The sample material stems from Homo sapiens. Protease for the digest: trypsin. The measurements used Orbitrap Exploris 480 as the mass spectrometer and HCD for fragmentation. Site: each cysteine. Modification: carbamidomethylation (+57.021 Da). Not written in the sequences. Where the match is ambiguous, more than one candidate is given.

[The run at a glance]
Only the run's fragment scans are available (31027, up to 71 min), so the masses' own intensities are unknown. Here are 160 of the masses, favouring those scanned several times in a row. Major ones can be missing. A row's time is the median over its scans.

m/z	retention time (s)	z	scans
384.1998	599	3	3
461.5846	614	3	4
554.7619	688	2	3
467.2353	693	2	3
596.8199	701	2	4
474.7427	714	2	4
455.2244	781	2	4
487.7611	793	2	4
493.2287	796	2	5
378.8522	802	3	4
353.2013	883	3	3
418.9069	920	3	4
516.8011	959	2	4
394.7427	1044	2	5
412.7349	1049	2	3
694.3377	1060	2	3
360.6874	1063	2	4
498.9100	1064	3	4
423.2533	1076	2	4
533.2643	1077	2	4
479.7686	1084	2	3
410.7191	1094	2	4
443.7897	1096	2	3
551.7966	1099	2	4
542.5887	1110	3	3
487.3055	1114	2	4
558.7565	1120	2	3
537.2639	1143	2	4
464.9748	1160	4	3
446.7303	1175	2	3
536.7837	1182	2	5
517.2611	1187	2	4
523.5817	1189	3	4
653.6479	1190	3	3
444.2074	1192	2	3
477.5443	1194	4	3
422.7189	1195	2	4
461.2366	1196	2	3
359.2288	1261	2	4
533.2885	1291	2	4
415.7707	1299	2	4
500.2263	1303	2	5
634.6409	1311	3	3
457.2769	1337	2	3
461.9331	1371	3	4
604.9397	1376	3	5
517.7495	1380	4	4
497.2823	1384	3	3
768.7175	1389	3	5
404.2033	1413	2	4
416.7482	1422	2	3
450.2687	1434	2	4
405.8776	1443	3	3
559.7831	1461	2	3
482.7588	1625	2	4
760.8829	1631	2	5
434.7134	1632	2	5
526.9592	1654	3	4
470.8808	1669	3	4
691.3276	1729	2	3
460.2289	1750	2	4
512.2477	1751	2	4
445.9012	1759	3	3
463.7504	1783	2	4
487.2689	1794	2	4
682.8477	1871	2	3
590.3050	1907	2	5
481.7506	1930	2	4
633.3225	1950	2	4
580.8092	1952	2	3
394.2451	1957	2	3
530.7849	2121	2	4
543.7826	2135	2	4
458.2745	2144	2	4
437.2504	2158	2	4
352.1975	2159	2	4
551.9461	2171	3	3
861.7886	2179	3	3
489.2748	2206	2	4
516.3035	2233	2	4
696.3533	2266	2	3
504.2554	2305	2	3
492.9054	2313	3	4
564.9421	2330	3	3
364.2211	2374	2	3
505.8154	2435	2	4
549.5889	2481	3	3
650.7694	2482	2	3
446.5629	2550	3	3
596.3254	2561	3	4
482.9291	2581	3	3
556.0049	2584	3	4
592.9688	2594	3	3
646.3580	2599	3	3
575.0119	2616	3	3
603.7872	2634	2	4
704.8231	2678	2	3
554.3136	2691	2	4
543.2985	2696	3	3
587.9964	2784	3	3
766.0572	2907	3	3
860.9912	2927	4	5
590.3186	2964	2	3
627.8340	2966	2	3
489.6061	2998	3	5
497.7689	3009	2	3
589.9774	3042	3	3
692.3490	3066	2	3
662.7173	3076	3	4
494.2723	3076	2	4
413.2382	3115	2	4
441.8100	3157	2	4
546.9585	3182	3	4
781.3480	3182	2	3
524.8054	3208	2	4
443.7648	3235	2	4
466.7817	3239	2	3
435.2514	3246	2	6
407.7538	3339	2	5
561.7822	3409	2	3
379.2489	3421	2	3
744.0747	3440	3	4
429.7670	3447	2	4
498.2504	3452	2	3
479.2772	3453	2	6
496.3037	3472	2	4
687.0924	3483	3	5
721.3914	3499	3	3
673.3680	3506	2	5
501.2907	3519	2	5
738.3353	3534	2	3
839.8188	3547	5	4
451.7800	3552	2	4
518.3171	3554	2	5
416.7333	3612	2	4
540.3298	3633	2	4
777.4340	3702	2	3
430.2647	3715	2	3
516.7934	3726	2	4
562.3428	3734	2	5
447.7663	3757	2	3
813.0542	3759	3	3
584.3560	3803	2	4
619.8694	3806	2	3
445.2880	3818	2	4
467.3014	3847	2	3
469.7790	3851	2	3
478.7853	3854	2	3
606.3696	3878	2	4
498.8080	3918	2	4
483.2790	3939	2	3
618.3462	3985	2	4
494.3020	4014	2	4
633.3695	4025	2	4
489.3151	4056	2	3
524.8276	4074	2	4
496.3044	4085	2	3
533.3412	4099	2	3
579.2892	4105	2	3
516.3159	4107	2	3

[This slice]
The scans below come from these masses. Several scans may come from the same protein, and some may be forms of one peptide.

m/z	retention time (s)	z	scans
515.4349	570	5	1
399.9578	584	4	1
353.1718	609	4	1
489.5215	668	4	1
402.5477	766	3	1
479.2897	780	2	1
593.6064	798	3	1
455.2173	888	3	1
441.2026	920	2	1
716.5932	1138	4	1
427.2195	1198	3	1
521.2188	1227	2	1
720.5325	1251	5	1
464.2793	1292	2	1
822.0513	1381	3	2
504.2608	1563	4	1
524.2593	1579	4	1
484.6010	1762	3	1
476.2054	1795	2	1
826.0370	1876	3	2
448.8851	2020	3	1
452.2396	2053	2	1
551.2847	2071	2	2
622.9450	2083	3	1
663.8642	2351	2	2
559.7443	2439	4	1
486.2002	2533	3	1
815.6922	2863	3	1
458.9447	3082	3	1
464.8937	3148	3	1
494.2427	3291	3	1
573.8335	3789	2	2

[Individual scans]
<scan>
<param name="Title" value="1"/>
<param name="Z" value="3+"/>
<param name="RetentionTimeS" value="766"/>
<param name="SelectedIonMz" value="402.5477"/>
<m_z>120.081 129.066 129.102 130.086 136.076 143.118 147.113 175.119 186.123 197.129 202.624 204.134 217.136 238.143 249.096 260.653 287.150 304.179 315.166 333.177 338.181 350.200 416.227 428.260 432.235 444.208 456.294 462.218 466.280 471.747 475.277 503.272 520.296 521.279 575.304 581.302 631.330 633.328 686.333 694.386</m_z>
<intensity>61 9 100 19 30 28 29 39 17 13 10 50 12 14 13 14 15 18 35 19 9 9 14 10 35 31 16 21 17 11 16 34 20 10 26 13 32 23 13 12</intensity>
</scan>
Assignment: FRQAQLEEGK [99%]
Fragment assignments: 120.081 imm F, 129.102 y1-H2O, 130.086 y1-NH3, 147.113 y1, 186.123 y2-H2O, 204.134 y2, 287.150 b2-NH3, 304.179 b2, 315.166 y3-H2O, 333.177 y3, 432.235 b3, 444.208 y4-H2O, 462.218 y4, 475.277 a4, 503.272 b4, 575.304 y5, 631.330 b5, 686.333 y6-NH3

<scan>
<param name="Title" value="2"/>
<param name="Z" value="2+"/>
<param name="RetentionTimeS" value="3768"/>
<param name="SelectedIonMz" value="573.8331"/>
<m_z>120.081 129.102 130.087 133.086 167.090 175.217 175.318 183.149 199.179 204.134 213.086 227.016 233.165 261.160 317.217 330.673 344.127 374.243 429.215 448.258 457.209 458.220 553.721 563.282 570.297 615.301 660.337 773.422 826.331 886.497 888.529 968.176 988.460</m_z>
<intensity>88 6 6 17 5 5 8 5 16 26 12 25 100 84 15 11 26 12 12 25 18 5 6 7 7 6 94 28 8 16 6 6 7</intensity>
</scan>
Assignment: unassigned

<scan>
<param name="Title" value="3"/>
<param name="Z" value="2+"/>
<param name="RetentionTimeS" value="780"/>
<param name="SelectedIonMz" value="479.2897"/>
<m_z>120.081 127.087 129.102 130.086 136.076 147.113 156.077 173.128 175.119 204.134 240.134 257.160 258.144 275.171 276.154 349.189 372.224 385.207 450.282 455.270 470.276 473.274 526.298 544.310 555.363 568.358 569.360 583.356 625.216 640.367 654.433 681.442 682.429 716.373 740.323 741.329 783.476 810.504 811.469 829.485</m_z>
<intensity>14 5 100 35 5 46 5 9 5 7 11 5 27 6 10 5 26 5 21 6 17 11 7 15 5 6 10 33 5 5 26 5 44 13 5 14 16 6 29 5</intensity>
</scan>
Assignment: LRAELVEK [95%]
Fragment assignments: 129.102 y1-H2O, 130.086 y1-NH3, 147.113 y1, 258.144 y2-H2O, 276.154 y2, 470.276 b4, 555.363 a5, 583.356 b5, 654.433 a6, 682.429 b6, 783.476 a7, 811.469 b7

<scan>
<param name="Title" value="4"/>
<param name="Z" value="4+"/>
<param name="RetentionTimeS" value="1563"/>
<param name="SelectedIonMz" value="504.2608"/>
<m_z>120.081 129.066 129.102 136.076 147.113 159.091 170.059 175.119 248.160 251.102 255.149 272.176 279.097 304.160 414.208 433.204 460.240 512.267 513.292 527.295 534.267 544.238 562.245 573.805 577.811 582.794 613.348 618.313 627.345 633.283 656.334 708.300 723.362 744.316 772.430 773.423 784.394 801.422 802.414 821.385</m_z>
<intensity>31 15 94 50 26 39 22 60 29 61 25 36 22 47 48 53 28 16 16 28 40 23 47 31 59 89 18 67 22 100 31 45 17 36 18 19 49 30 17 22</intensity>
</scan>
Assignment: RQEIEQKLEVQAEEER [99%]
Fragment assignments: 175.119 y1, 304.160 y2, 414.208 b3, 433.204 y3, 513.292 b8^2, 527.295 b4, 544.238 y4-H2O, 562.245 y4, 577.811 b9^2, 627.345 b10^2, 633.283 y5, 656.334 b5, 744.316 y6-NH3, 784.394 b6

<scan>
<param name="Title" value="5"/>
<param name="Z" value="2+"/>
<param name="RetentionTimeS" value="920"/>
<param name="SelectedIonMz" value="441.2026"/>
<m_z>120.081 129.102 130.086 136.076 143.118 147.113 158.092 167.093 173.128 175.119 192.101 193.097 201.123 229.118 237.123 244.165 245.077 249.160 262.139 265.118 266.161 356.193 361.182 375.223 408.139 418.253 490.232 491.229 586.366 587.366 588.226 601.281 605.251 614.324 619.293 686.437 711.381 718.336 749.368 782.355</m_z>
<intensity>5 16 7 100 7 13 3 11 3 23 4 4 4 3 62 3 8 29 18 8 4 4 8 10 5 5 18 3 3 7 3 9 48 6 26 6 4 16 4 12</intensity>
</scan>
Assignment: YLDEADR [99%]
Fragment assignments: 136.076 imm Y, 158.092 y1-NH3, 175.119 y1, 201.123 internal-LD-CO, 229.118 internal-LD, 245.077 internal-DE, 249.160 a2, 361.182 y3, 588.226 y5-NH3, 605.251 y5, 718.336 y6

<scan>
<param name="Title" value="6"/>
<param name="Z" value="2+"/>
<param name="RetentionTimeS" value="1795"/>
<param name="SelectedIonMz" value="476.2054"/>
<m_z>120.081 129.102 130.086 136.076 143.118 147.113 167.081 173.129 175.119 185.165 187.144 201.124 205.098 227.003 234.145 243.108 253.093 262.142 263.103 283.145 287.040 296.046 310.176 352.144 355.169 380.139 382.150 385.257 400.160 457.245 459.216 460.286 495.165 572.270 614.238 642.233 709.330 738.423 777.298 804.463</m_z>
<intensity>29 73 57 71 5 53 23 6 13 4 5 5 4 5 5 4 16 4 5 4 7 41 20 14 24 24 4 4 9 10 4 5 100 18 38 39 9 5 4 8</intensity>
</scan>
Assignment: (-17.03)-QMHDFYK [99%]
Fragment assignments: 120.081 imm F, 129.102 y1-H2O, 130.086 y1-NH3, 136.076 imm Y, 147.113 y1, 253.093 internal-HD, 263.103 internal-DF, 310.176 y2, 352.144 a3, 355.169 y5^2, 380.139 b3, 400.160 internal-HDF, 457.245 y3, 495.165 b4, 572.270 y4, 614.238 a5, 642.233 b5, 709.330 y5

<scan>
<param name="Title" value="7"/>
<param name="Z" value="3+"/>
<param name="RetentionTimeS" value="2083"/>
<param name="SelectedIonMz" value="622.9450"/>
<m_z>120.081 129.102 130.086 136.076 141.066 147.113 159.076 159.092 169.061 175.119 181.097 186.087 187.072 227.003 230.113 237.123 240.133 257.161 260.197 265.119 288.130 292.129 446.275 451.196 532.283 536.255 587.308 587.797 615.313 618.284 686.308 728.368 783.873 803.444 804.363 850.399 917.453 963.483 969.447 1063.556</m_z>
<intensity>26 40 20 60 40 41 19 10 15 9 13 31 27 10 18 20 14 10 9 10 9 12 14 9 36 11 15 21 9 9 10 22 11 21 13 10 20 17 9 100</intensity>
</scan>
Assignment: ANFYCELCDKQYQK [90%]
Fragment assignments: 120.081 imm F, 129.102 y1-H2O, 130.086 y1-NH3, 136.076 imm Y, 147.113 y1, 169.061 b2-NH3, 186.087 b2, 257.161 y2-H2O, 686.308 y10^2, 969.447 y7

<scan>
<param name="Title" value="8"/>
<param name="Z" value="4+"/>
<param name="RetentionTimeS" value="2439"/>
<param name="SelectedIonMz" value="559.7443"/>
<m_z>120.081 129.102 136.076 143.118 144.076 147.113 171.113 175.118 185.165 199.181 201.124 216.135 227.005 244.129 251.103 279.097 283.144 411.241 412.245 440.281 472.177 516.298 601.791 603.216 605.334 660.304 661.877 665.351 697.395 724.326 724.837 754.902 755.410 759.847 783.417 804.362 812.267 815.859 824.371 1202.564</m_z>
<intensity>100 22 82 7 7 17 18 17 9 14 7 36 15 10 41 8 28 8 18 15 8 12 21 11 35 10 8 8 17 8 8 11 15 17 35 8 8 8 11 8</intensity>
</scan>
Assignment: FYDYEANMPDRWGHSGYK [90%]
Fragment assignments: 120.081 imm F, 129.102 y1-H2O, 136.076 imm Y, 147.113 y1, 251.103 internal-YD-CO, 279.097 internal-YD, 283.144 a2, 601.791 y10^2, 724.326 y12^2, 759.847 y13^2, 815.859 y14-NH3^2, 824.371 y14^2, 1202.564 y10

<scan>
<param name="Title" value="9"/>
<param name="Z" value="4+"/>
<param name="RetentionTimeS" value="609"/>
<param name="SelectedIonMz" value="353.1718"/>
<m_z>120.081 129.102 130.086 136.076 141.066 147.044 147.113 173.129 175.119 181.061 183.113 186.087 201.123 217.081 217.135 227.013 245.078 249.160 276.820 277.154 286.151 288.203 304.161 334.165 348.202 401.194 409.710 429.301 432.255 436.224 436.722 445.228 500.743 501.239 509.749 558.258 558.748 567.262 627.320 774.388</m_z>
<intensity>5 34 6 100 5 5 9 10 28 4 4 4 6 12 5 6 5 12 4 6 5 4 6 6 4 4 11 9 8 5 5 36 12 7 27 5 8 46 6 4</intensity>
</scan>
Assignment: YLDEADRDKER [99%]
Fragment assignments: 136.076 imm Y, 175.119 y1, 217.081 internal-DE-CO, 245.078 internal-DE, 249.160 a2, 277.154 b2, 286.151 y2-H2O, 304.161 y2, 401.194 y6-NH3^2, 409.710 y6^2, 432.255 y3, 436.224 y7-H2O^2, 445.228 y7^2, 500.743 y8-H2O^2, 501.239 y8-NH3^2, 509.749 y8^2, 558.258 y9-H2O^2, 558.748 y9-NH3^2, 567.262 y9^2

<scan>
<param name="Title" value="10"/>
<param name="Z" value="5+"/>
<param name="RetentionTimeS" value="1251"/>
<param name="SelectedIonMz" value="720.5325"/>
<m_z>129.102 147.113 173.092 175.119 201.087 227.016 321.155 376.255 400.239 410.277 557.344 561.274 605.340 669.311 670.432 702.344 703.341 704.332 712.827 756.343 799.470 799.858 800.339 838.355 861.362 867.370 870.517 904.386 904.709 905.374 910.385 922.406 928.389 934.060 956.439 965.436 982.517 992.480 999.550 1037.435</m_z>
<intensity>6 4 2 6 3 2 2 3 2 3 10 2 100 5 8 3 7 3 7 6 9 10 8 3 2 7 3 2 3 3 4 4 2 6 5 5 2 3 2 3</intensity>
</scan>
Assignment: KPALFLEAESNTSHSDDSASSSSEESEERDTKK [99%]
Fragment assignments: 129.102 y1-H2O, 147.113 y1, 173.092 internal-EA-CO, 201.087 internal-EA, 376.255 y3, 400.239 b7^2, 410.277 b4, 557.344 b5, 561.274 y9^2, 669.311 y11^2, 670.432 b6, 712.827 y12^2, 756.343 y13^2, 799.470 b7, 799.858 y14^2, 800.339 y22^3, 838.355 y23^3, 867.370 y24^3, 870.517 b8, 910.385 y25^3, 934.060 y26^3, 956.439 b18-H2O^2, 965.436 b18^2, 982.517 b9-NH3, 999.550 b9, 1037.435 y19^2

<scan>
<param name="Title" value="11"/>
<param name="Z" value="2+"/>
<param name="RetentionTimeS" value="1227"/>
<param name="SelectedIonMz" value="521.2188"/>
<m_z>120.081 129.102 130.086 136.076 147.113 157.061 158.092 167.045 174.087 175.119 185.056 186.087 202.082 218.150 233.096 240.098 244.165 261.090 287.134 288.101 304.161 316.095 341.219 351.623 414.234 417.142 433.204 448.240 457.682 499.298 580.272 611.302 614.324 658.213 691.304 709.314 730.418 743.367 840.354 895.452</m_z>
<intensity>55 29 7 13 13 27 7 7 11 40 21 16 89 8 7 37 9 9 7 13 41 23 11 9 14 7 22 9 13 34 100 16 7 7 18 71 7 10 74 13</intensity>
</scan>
Assignment: SNMEFEER [99%]
Fragment assignments: 120.081 imm F, 158.092 y1-NH3, 174.087 a2, 175.119 y1, 185.056 b2-NH3, 202.082 b2, 233.096 internal-ME-CO, 261.090 internal-ME, 287.134 y2-NH3, 304.161 y2, 316.095 b3-NH3, 433.204 y3, 580.272 y4, 691.304 y5-H2O, 709.314 y5, 840.354 y6

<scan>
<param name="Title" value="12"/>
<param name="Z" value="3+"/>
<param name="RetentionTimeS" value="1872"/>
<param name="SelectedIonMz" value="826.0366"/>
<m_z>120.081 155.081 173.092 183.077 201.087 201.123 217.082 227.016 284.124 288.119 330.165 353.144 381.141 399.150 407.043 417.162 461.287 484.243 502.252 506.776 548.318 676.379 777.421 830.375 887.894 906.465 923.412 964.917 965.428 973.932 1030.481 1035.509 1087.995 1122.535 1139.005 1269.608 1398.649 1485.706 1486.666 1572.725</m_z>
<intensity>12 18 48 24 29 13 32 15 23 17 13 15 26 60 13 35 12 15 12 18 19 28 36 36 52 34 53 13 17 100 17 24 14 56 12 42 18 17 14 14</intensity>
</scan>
Assignment: EATDITADSSSEFSEETGASGTRK [99%]
Fragment assignments: 120.081 imm F, 173.092 a2, 183.077 b2-H2O, 201.087 b2, 217.082 internal-TD, 284.124 b3-H2O, 288.119 internal-ATD, 330.165 internal-TDI, 399.150 b4-H2O, 417.162 b4, 461.287 y4, 548.318 y5, 676.379 y7, 777.421 y8, 830.375 y16^2, 887.894 y17^2, 906.465 y9, 923.412 y18^2, 964.917 y19-H2O^2, 965.428 y19-NH3^2, 973.932 y19^2, 1030.481 y20^2, 1035.509 y10, 1087.995 y21^2, 1122.535 y11, 1269.608 y12, 1398.649 y13, 1485.706 y14, 1572.725 y15

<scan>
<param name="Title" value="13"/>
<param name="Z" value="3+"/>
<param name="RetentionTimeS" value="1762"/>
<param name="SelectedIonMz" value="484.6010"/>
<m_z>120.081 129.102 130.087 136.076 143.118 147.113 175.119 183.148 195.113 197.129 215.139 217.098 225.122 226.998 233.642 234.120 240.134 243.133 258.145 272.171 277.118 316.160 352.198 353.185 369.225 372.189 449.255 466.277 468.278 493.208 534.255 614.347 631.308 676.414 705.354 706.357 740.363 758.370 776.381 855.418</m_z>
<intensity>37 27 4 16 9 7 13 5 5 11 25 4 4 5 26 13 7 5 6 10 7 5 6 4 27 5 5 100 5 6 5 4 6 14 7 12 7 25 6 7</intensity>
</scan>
Assignment: ELFEKEPLPPPR [99%]
Fragment assignments: 120.081 imm F, 175.119 y1, 195.113 internal-PP, 215.139 a2, 225.122 b2-H2O, 233.642 y4^2, 240.134 internal-EK-H2O, 243.133 b2, 258.145 internal-EK, 272.171 y2, 277.118 internal-FE, 352.198 y3-NH3, 369.225 y3, 372.189 b3-H2O, 466.277 y4, 468.278 internal-KEPL, 534.255 internal-FEKE, 676.414 y6, 758.370 b6-H2O, 776.381 b6, 855.418 b7-H2O

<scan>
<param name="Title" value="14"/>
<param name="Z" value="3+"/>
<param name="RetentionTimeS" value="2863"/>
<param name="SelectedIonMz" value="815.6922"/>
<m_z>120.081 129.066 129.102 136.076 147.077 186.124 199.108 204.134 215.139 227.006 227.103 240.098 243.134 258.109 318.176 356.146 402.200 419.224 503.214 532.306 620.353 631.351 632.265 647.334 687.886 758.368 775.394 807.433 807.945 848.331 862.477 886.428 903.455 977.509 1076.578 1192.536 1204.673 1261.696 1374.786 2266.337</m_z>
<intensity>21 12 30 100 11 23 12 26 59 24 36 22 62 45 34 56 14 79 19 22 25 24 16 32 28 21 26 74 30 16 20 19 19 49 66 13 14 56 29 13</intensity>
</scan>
Assignment: ELYPEEFETDSSDQQDITNGK [90%]
Fragment assignments: 120.081 imm F, 129.102 y1-H2O, 136.076 imm Y, 186.124 y2-H2O, 199.108 internal-PE-CO, 204.134 y2, 215.139 a2, 227.103 internal-PE, 243.134 b2, 318.176 y3, 356.146 internal-PEE, 402.200 y4-NH3, 419.224 y4, 503.214 internal-PEEF, 532.306 y5, 647.334 y6, 758.368 y7-NH3, 775.394 y7, 886.428 y8-NH3, 903.455 y8, 1192.536 y11

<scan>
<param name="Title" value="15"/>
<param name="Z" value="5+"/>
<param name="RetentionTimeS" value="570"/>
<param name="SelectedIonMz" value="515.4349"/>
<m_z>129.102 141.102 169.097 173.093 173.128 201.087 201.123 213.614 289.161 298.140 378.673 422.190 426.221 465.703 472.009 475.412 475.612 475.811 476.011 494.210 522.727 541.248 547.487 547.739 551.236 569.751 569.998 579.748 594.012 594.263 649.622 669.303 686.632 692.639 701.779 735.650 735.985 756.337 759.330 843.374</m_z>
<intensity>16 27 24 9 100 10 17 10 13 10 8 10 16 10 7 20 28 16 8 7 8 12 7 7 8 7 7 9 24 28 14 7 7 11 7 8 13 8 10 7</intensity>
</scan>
Assignment: SLPAEEGSSGKKDEGGGGSSSQDHGGR [99%]
Fragment assignments: 141.102 internal-PA-CO, 169.097 internal-PA, 173.093 internal-AE-CO, 173.128 a2, 201.087 internal-AE, 201.123 b2, 213.614 y4^2, 289.161 y3, 298.140 internal-PAE, 378.673 y7^2, 422.190 y8^2, 426.221 y4, 465.703 y9^2, 475.412 y25^5, 475.612 y25^5 isotope, 475.811 y25^5 2nd isotope, 476.011 y25^5 3rd isotope, 494.210 y10^2, 522.727 y11^2, 541.248 y5, 551.236 y12^2, 579.748 y13^2, 649.622 y21^3, 669.303 y6, 692.639 y22^3, 701.779 y15^2, 735.650 y23^3, 735.985 y23^3 isotope, 756.337 y7, 759.330 y24^3, 843.374 y8

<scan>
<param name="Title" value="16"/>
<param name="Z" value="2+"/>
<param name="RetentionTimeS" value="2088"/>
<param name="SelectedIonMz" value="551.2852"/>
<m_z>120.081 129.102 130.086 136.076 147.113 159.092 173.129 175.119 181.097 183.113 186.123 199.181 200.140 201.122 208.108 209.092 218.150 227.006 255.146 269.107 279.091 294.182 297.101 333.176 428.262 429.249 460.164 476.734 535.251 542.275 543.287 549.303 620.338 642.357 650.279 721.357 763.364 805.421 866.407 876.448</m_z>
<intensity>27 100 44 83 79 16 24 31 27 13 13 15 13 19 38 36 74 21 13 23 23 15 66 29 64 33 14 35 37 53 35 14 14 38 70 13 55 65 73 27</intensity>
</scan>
Assignment: QPILDAMDAK [99%]
Fragment assignments: 129.102 y1-H2O, 130.086 y1-NH3, 147.113 y1, 200.140 y2-H2O, 201.122 y2-NH3, 208.108 b2-H2O, 209.092 b2-NH3, 218.150 y2, 333.176 y3, 535.251 y5, 542.275 precursor-H2O^2, 549.303 b5-H2O, 620.338 b6-H2O, 650.279 y6, 763.364 y7, 866.407 b8-H2O, 876.448 y8

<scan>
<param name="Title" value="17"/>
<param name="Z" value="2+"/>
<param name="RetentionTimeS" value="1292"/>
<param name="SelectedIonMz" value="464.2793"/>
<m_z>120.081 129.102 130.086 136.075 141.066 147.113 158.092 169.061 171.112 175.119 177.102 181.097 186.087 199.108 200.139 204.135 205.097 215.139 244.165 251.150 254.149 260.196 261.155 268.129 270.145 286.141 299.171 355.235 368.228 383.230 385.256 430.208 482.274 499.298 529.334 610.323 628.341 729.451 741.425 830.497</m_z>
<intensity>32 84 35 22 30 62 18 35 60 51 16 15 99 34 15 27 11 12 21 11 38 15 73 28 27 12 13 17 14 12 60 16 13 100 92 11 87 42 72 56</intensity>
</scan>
Assignment: PTSIPTAIK [99%]
Fragment assignments: 129.102 y1-H2O, 130.086 y1-NH3, 147.113 y1, 171.112 a2, 181.097 b2-H2O, 199.108 b2, 260.196 y2, 268.129 b3-H2O, 270.145 internal-PTA, 286.141 b3, 383.230 internal-IPTA, 529.334 y5, 729.451 y7, 830.497 y8

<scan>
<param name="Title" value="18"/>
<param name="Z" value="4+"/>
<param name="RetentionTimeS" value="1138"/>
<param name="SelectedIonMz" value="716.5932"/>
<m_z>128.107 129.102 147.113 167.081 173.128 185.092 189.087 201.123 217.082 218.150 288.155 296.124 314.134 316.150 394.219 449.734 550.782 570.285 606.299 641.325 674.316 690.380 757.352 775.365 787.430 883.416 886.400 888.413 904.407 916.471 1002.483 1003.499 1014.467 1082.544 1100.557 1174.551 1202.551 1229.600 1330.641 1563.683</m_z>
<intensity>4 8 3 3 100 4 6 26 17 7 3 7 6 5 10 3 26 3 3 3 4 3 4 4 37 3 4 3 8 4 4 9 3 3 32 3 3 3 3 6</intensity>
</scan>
Assignment: TVSEVSEQPKETSMTEPSEPGSKAEAK [99%]
Fragment assignments: 129.102 y1-H2O, 147.113 y1, 167.081 internal-PS-H2O, 173.128 a2, 185.092 internal-PS, 189.087 internal-TS, 201.123 b2, 217.082 internal-SE, 218.150 y2, 288.155 b3, 296.124 internal-EPS-H2O, 314.134 internal-EPS, 316.150 internal-VSE, 394.219 y8^2, 449.734 y9-H2O^2, 550.782 y11^2, 570.285 internal-PGSKAE, 606.299 y12-H2O^2, 674.316 internal-PKETSM, 690.380 y7, 787.430 y8, 888.413 y25^3, 916.471 y9, 1002.483 y19^2, 1003.499 y10, 1082.544 y11-H2O, 1100.557 y11, 1174.551 y22^2, 1229.600 y12, 1330.641 y13

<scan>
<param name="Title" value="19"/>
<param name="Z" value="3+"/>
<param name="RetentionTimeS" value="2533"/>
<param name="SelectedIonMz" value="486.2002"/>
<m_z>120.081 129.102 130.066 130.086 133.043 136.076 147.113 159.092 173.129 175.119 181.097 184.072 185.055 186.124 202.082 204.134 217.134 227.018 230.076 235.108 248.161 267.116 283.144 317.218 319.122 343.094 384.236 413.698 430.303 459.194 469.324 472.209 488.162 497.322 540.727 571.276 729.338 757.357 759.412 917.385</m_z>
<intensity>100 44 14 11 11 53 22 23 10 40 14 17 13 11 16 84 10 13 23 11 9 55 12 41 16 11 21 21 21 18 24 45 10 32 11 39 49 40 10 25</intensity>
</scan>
Assignment: NDFYCWVCHR [99%]
Fragment assignments: 120.081 imm F, 133.043 imm C(cam), 136.076 imm Y, 159.092 imm W, 175.119 y1, 202.082 a2, 230.076 b2, 459.194 y6^2, 472.209 y3, 540.727 y7^2, 571.276 y4, 757.357 y5, 917.385 y6

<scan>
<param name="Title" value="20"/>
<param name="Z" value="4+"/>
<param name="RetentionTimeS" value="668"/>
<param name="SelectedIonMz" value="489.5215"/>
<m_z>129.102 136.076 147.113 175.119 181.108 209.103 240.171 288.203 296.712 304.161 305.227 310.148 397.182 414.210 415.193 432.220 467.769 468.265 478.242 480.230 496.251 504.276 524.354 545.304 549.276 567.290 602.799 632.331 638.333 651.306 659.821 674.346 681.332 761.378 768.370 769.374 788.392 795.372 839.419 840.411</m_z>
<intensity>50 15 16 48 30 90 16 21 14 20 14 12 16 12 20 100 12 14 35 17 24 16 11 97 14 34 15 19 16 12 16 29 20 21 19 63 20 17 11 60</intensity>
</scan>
Assignment: KKPGLLNSNNKEQSELR [99%]
Fragment assignments: 129.102 b2^2, 175.119 y1, 240.171 b2-NH3, 288.203 y2, 468.265 b9-NH3^2, 504.276 y4, 524.354 b5, 602.799 y10^2, 632.331 y5, 651.306 y11-NH3^2, 659.821 y11^2, 761.378 y6

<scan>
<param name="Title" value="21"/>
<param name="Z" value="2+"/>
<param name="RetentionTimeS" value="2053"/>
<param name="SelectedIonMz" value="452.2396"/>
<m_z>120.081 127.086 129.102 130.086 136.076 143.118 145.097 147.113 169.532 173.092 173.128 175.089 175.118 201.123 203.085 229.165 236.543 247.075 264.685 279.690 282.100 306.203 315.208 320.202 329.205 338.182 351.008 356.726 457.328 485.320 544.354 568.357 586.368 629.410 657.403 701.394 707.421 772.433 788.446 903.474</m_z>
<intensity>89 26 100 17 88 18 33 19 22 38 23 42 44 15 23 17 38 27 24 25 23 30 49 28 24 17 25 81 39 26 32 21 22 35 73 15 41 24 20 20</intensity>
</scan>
Assignment: ISAICSPR [45%]
Fragment assignments: 173.128 a2, 175.118 y1, 201.123 b2, 903.474 precursor

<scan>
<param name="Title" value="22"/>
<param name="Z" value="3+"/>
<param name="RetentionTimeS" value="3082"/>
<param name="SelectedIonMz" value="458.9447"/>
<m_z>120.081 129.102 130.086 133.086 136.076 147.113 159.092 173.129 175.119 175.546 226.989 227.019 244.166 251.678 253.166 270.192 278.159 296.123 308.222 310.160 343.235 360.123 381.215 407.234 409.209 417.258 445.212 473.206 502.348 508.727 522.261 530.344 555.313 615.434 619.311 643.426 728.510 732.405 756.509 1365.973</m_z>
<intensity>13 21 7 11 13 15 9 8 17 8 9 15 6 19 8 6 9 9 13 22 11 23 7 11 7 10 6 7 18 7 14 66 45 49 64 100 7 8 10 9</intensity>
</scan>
Assignment: IRFLILPDM(+15.99)LK [99%]
Fragment assignments: 120.081 imm F, 129.102 y1-H2O, 130.086 y1-NH3, 147.113 y1, 253.166 b2-NH3, 270.192 b2, 278.159 y5-CH4SO^2, 310.160 y5^2, 343.235 y3-CH4SO, 360.123 internal-PDM(+15.99), 407.234 y3, 417.258 b3, 473.206 internal-LPDM(+15.99), 502.348 a4, 522.261 y4, 530.344 b4, 555.313 y5-CH4SO, 615.434 a5, 619.311 y5, 643.426 b5, 732.405 y6, 756.509 b6

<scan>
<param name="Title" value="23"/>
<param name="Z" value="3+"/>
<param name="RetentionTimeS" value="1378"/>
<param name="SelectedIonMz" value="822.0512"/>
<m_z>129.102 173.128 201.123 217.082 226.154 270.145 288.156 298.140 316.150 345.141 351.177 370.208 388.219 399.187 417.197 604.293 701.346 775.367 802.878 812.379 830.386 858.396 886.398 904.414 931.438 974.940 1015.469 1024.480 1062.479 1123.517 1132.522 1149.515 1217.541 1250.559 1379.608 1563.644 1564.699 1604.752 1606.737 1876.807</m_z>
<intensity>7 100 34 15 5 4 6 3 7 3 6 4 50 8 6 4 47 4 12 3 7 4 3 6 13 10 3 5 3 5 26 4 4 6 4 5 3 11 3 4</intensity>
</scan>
Relative to scan 18, this peptide measures about 399.21 Da lighter. Shared peaks include scan 18's b2 and b3. Moved by the same mass, divided by the ion's charge: scan 18's y8 to 388.219 (y4 here), y10 to 604.293 (y6 here), y11 to 701.346 (y7 here), y11^2 to 351.177 (y7^2 here), y12 to 830.386 (y8 here).
Assignment: TVSEVSEQPKETSMTEPSEPGSK [99%]
Fragment assignments: 129.102 y1-H2O, 173.128 a2, 201.123 b2, 217.082 internal-SE, 226.154 internal-PK, 270.145 b3-H2O, 288.156 b3, 298.140 internal-VSE-H2O, 316.150 internal-VSE, 345.141 internal-SEQ, 351.177 y7^2, 370.208 y4-H2O, 388.219 y4, 399.187 b4-H2O, 417.197 b4, 604.293 y6, 701.346 y7, 802.878 y15^2, 812.379 y8-H2O, 830.386 y8, 858.396 y16-NH3^2, 931.438 y9, 974.940 y18^2, 1015.469 y19-H2O^2, 1024.480 y19^2, 1062.479 y10, 1123.517 y21-H2O^2, 1132.522 y21^2, 1149.515 y11, 1250.559 y12, 1379.608 y13, 1604.752 y15

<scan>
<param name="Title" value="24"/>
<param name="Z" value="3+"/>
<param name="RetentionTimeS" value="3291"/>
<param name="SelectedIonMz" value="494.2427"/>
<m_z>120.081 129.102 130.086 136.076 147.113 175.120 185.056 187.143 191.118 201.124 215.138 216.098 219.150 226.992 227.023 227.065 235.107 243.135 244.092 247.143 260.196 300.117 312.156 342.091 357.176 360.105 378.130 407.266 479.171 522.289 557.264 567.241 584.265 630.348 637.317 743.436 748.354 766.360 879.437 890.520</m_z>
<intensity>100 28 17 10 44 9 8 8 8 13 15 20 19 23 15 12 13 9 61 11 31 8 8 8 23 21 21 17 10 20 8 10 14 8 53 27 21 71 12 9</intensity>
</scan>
Assignment: NEISGTLEDDFLK [99%]
Fragment assignments: 120.081 imm F, 129.102 y1-H2O, 130.086 y1-NH3, 147.113 y1, 187.143 internal-TL-CO, 201.124 internal-IS, 215.138 internal-TL, 216.098 a2, 227.065 b2-NH3, 243.135 internal-EI, 244.092 b2, 260.196 y2, 342.091 internal-EDD-H2O, 357.176 b3, 360.105 internal-EDD, 378.130 internal-DDF, 407.266 y3, 522.289 y4, 584.265 b6-H2O, 637.317 y5, 748.354 y6-H2O, 766.360 y6, 879.437 y7

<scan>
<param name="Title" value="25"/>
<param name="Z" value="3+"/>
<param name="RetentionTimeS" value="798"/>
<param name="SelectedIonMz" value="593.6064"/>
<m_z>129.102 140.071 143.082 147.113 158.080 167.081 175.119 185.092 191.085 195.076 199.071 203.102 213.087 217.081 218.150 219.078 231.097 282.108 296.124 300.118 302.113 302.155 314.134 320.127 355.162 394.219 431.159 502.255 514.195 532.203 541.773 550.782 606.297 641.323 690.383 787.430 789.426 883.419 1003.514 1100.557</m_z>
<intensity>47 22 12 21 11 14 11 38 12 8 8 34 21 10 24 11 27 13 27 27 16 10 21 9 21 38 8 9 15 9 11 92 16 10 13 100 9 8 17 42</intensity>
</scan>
Compared with scan 18, this peptide measures about 1084.55 Da lighter. Recurring here: that scan's y1, y2, y7, y8, y8^2, y10, y11 and y11^2.
Assignment: ETSMTEPSEPGSKAEAK [90%]
Fragment assignments: 129.102 y1-H2O, 147.113 y1, 167.081 internal-PS-H2O, 185.092 internal-PS, 191.085 internal-SM-CO, 199.071 internal-SE-H2O, 203.102 a2, 213.087 b2-H2O, 217.081 internal-SE, 218.150 y2, 219.078 internal-SM, 231.097 b2, 296.124 internal-EPS-H2O, 300.118 b3-H2O, 314.134 internal-EPS, 320.127 internal-TSM, 394.219 y8^2, 431.159 b4-H2O, 502.255 y10^2, 532.203 b5-H2O, 541.773 y11-H2O^2, 550.782 y11^2, 606.297 y12-H2O^2, 690.383 y7, 787.430 y8, 1003.514 y10, 1100.557 y11

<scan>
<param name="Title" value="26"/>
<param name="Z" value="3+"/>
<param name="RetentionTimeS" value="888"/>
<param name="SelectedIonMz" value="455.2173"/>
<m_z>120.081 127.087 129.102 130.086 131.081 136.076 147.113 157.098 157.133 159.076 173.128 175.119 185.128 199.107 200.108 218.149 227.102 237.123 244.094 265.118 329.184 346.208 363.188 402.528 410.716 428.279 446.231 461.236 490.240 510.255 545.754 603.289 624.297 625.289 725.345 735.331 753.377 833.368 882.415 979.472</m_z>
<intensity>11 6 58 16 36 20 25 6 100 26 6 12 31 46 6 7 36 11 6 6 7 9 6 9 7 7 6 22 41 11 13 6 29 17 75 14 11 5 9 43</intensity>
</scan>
Assignment: ASPEPEKDFSEK [99%]
Fragment assignments: 120.081 imm F, 129.102 y1-H2O, 130.086 y1-NH3, 131.081 a2, 147.113 y1, 159.076 b2, 363.188 y3, 402.528 y10^3, 490.240 y8^2, 510.255 y4, 545.754 y9-H2O^2, 603.289 y10^2, 753.377 y6, 882.415 y7, 979.472 y8
Likely co-fragmented peptide: ALTYDQAK/2 at m/z 455.24, with 185.128 b2, 218.149 y2, 346.208 y3, 461.236 y4, 624.297 y5, 725.345 y6

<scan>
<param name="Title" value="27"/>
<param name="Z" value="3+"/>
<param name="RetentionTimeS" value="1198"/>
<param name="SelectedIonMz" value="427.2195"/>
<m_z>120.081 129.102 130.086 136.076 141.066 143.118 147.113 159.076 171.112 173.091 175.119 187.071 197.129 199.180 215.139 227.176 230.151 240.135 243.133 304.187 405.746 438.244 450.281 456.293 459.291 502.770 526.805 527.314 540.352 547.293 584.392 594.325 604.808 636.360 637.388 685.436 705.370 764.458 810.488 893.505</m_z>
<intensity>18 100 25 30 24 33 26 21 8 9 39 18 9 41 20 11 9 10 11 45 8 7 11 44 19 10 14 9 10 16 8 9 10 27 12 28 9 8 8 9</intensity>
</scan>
Assignment: ADAEEKWFKR [99%]
Fragment assignments: 120.081 imm F, 159.076 a2, 175.119 y1, 187.071 b2, 438.244 y6-H2O^2, 450.281 y3, 502.770 y7-H2O^2, 547.293 y8^2, 604.808 y9^2, 636.360 y4, 764.458 y5, 893.505 y6

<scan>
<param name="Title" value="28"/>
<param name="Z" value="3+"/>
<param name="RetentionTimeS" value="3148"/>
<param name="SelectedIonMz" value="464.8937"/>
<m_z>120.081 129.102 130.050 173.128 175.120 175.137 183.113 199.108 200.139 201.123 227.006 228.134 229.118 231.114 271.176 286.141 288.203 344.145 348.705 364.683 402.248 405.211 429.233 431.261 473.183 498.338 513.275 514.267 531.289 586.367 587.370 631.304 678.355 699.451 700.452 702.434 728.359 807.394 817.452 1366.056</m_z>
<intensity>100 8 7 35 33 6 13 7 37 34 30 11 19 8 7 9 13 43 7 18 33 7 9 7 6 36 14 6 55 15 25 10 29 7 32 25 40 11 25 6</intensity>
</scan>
Assignment: LDDIEEFENIR [99%]
Fragment assignments: 120.081 imm F, 175.120 y1, 200.139 internal-NI-CO, 201.123 a2, 228.134 internal-NI, 229.118 b2, 271.176 y2-NH3, 288.203 y2, 344.145 b3, 402.248 y3, 513.275 y4-H2O, 514.267 y4-NH3, 531.289 y4, 678.355 y5, 807.394 y6
Likely co-fragmented peptide: LDGFPLLR/2 at m/z 465.77, with 286.141 b3, 498.338 y4, 702.434 y6, 817.452 y7

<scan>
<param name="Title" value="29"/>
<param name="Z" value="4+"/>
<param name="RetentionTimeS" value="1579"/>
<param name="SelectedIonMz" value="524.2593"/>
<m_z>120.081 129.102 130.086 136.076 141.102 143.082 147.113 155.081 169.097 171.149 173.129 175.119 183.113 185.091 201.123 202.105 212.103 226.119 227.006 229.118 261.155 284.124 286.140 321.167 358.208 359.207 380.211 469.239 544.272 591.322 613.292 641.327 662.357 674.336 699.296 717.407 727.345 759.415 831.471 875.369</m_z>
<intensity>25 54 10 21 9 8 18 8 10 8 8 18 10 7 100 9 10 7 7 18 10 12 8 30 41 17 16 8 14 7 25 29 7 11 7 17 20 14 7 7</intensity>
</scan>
Assignment: DIGSSSKDHLQGLDPGEPNK [90%]
Fragment assignments: 129.102 y1-H2O, 130.086 y1-NH3, 147.113 y1, 155.081 internal-PG, 201.123 a2, 212.103 internal-PN, 229.118 b2, 261.155 y2, 284.124 internal-PGE, 286.140 b3, 321.167 y6^2, 358.208 y3, 469.239 y4-H2O, 544.272 y5, 613.292 b12^2, 641.327 y6, 727.345 b14^2

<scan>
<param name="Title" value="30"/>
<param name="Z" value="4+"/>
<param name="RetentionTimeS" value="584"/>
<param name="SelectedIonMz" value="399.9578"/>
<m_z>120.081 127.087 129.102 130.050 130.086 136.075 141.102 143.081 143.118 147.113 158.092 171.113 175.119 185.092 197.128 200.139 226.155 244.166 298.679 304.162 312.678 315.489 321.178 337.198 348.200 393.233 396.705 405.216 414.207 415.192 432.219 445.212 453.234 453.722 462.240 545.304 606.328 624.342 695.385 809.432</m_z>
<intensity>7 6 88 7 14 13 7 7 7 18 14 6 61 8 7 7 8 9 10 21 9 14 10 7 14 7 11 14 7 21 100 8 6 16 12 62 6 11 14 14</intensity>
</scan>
Assignment: KAHTSVANNEIQER [99%]
Fragment assignments: 143.118 internal-VA-CO, 158.092 y1-NH3, 171.113 internal-VA, 175.119 y1, 200.139 b2, 304.162 y2, 312.678 b6^2, 337.198 b3, 348.200 b7^2, 396.705 b8-NH3^2, 405.216 b8^2, 414.207 y3-H2O, 415.192 y3-NH3, 432.219 y3, 453.234 b9-H2O^2, 453.722 b9-NH3^2, 462.240 b9^2, 545.304 y4, 606.328 b6-H2O, 624.342 b6, 695.385 b7, 809.432 b8

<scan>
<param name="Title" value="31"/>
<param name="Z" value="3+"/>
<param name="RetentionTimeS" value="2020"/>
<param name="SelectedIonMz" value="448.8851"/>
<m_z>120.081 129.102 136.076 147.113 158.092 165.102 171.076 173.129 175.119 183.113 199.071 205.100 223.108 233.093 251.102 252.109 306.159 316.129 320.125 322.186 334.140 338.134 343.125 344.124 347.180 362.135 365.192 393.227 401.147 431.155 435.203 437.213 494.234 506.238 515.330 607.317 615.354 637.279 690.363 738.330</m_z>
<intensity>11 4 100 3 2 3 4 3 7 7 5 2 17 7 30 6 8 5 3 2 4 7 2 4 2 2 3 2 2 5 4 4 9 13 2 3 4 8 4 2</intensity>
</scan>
Assignment: HNLELTMAEMR [99%]
Fragment assignments: 158.092 y1-NH3, 175.119 y1, 252.109 b2, 306.159 y2, 347.180 b3-H2O, 365.192 b3, 435.203 y3, 494.234 b4, 506.238 y4, 607.317 b5, 637.279 y5, 690.363 b6-H2O, 738.330 y6

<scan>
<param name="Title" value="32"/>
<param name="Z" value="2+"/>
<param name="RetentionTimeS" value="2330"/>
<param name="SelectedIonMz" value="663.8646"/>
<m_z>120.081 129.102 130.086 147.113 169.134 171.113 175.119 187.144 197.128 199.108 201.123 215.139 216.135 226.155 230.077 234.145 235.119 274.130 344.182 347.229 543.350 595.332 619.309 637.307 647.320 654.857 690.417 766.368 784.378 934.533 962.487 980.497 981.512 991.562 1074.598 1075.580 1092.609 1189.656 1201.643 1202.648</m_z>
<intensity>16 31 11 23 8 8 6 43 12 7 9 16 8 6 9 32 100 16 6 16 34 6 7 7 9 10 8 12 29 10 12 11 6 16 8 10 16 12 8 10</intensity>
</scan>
Assignment: HPTGPFFPVLSK [99%]
Fragment assignments: 120.081 imm F, 129.102 y1-H2O, 130.086 y1-NH3, 147.113 y1, 169.134 internal-PV-CO, 171.113 internal-PT-CO, 197.128 internal-PV, 199.108 internal-PT, 201.123 internal-LS, 216.135 y2-H2O, 234.145 y2, 235.119 b2, 347.229 y3, 543.350 y5, 595.332 y11^2, 637.307 b6, 647.320 internal-PTGPFF, 654.857 precursor-H2O^2, 690.417 y6, 766.368 b7-H2O, 784.378 b7, 934.533 y8, 962.487 b9-H2O, 980.497 b9, 991.562 y9, 1074.598 y10-H2O, 1075.580 b10-H2O, 1092.609 y10, 1189.656 y11

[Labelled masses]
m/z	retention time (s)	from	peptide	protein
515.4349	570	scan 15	SLPAEEGSSGKKDEGGGGSSSQDHGGR	GPATCH8
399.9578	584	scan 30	KAHTSVANNEIQER	NKAPD1
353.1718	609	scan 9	YLDEADRDKER	HMG20A
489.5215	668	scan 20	KKPGLLNSNNKEQSELR	ZMYND8
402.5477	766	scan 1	FRQAQLEEGK	ISY1
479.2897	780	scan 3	LRAELVEK	ISY1
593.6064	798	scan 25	ETSMTEPSEPGSKAEAK	GPATCH8
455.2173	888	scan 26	ASPEPEKDFSEK	ZMYND8
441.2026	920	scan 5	YLDEADR	HMG20A (or a close relative)
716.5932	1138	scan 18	TVSEVSEQPKETSMTEPSEPGSKAEAK	GPATCH8
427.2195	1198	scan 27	ADAEEKWFKR	RSRC1
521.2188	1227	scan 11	SNMEFEER	HMG20A
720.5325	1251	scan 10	KPALFLEAESNTSHSDDSASSSSEESEERDTKK	NKAPD1
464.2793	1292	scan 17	PTSIPTAIK	RSRC1
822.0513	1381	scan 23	TVSEVSEQPKETSMTEPSEPGSK	GPATCH8
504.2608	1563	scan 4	RQEIEQKLEVQAEEER	PNN
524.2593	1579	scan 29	DIGSSSKDHLQGLDPGEPNK	GPATCH8
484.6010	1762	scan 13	ELFEKEPLPPPR	ISY1
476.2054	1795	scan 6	(-17.03)-QMHDFYK	PCGF6
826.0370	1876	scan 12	EATDITADSSSEFSEETGASGTRK	NKAPD1
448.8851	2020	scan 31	HNLELTMAEMR	ZMYND8
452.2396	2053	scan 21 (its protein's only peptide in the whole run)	ISAICSPR (only a guess)	DLL4, if the peptide is right (rests on one peptide)
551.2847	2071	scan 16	QPILDAMDAK	STK3
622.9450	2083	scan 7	ANFYCELCDKQYQK	GPATCH8
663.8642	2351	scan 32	HPTGPFFPVLSK	GPATCH8
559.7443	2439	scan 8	FYDYEANMPDRWGHSGYK	NKAPD1
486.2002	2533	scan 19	NDFYCWVCHR	ZMYND8
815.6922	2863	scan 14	ELYPEEFETDSSDQQDITNGK	a variant or close relative of NKAPD1
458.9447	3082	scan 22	IRFLILPDM(+15.99)LK	SNRPD3
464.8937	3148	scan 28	LDDIEEFENIR	CDC26
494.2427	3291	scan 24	NEISGTLEDDFLK	NKAPD1
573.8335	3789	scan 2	unlabelled	-

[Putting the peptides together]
- Scans 1, 3 and 13: 3 peptides of Pre-mRNA-splicing factor ISY1 homolog (ISY1, Q9ULR0). These scans cover residues 15-24, 134-145 and 181-188 of its 285 residues.
- Scans 5, 9 and 11: 3 peptides of High mobility group protein 20A (HMG20A, Q9NP66). These scans cover residues 152-162 and 242-249 of its 347 residues. 1 of the peptides could also come from a close relative.
- Scans 7, 15, 18, 23, 25, 29 and 32: 7 peptides of G patch domain-containing protein 8 (GPATCH8, Q9UKJ3). These scans cover residues 134-147, 457-483, 532-543, 594-613 and 758-784 of its 1502 residues.
- Scans 8, 10, 12, 14, 24 and 30: 6 peptides of Uncharacterized protein NKAPD1 (NKAPD1, Q6ZUT1) or of its close relatives.
- Scans 17 and 27: 2 peptides of Serine/Arginine-related protein 53 (RSRC1, Q96IZ7). These scans cover residues 285-293 and 310-319 of its 334 residues.
- Scans 19, 20, 26 and 31: 4 peptides of MYND-type zinc finger-containing chromatin reader ZMYND8 (ZMYND8, Q9ULU4). These scans cover residues 46-62, 87-96, 667-678 and 983-993 of its 1186 residues.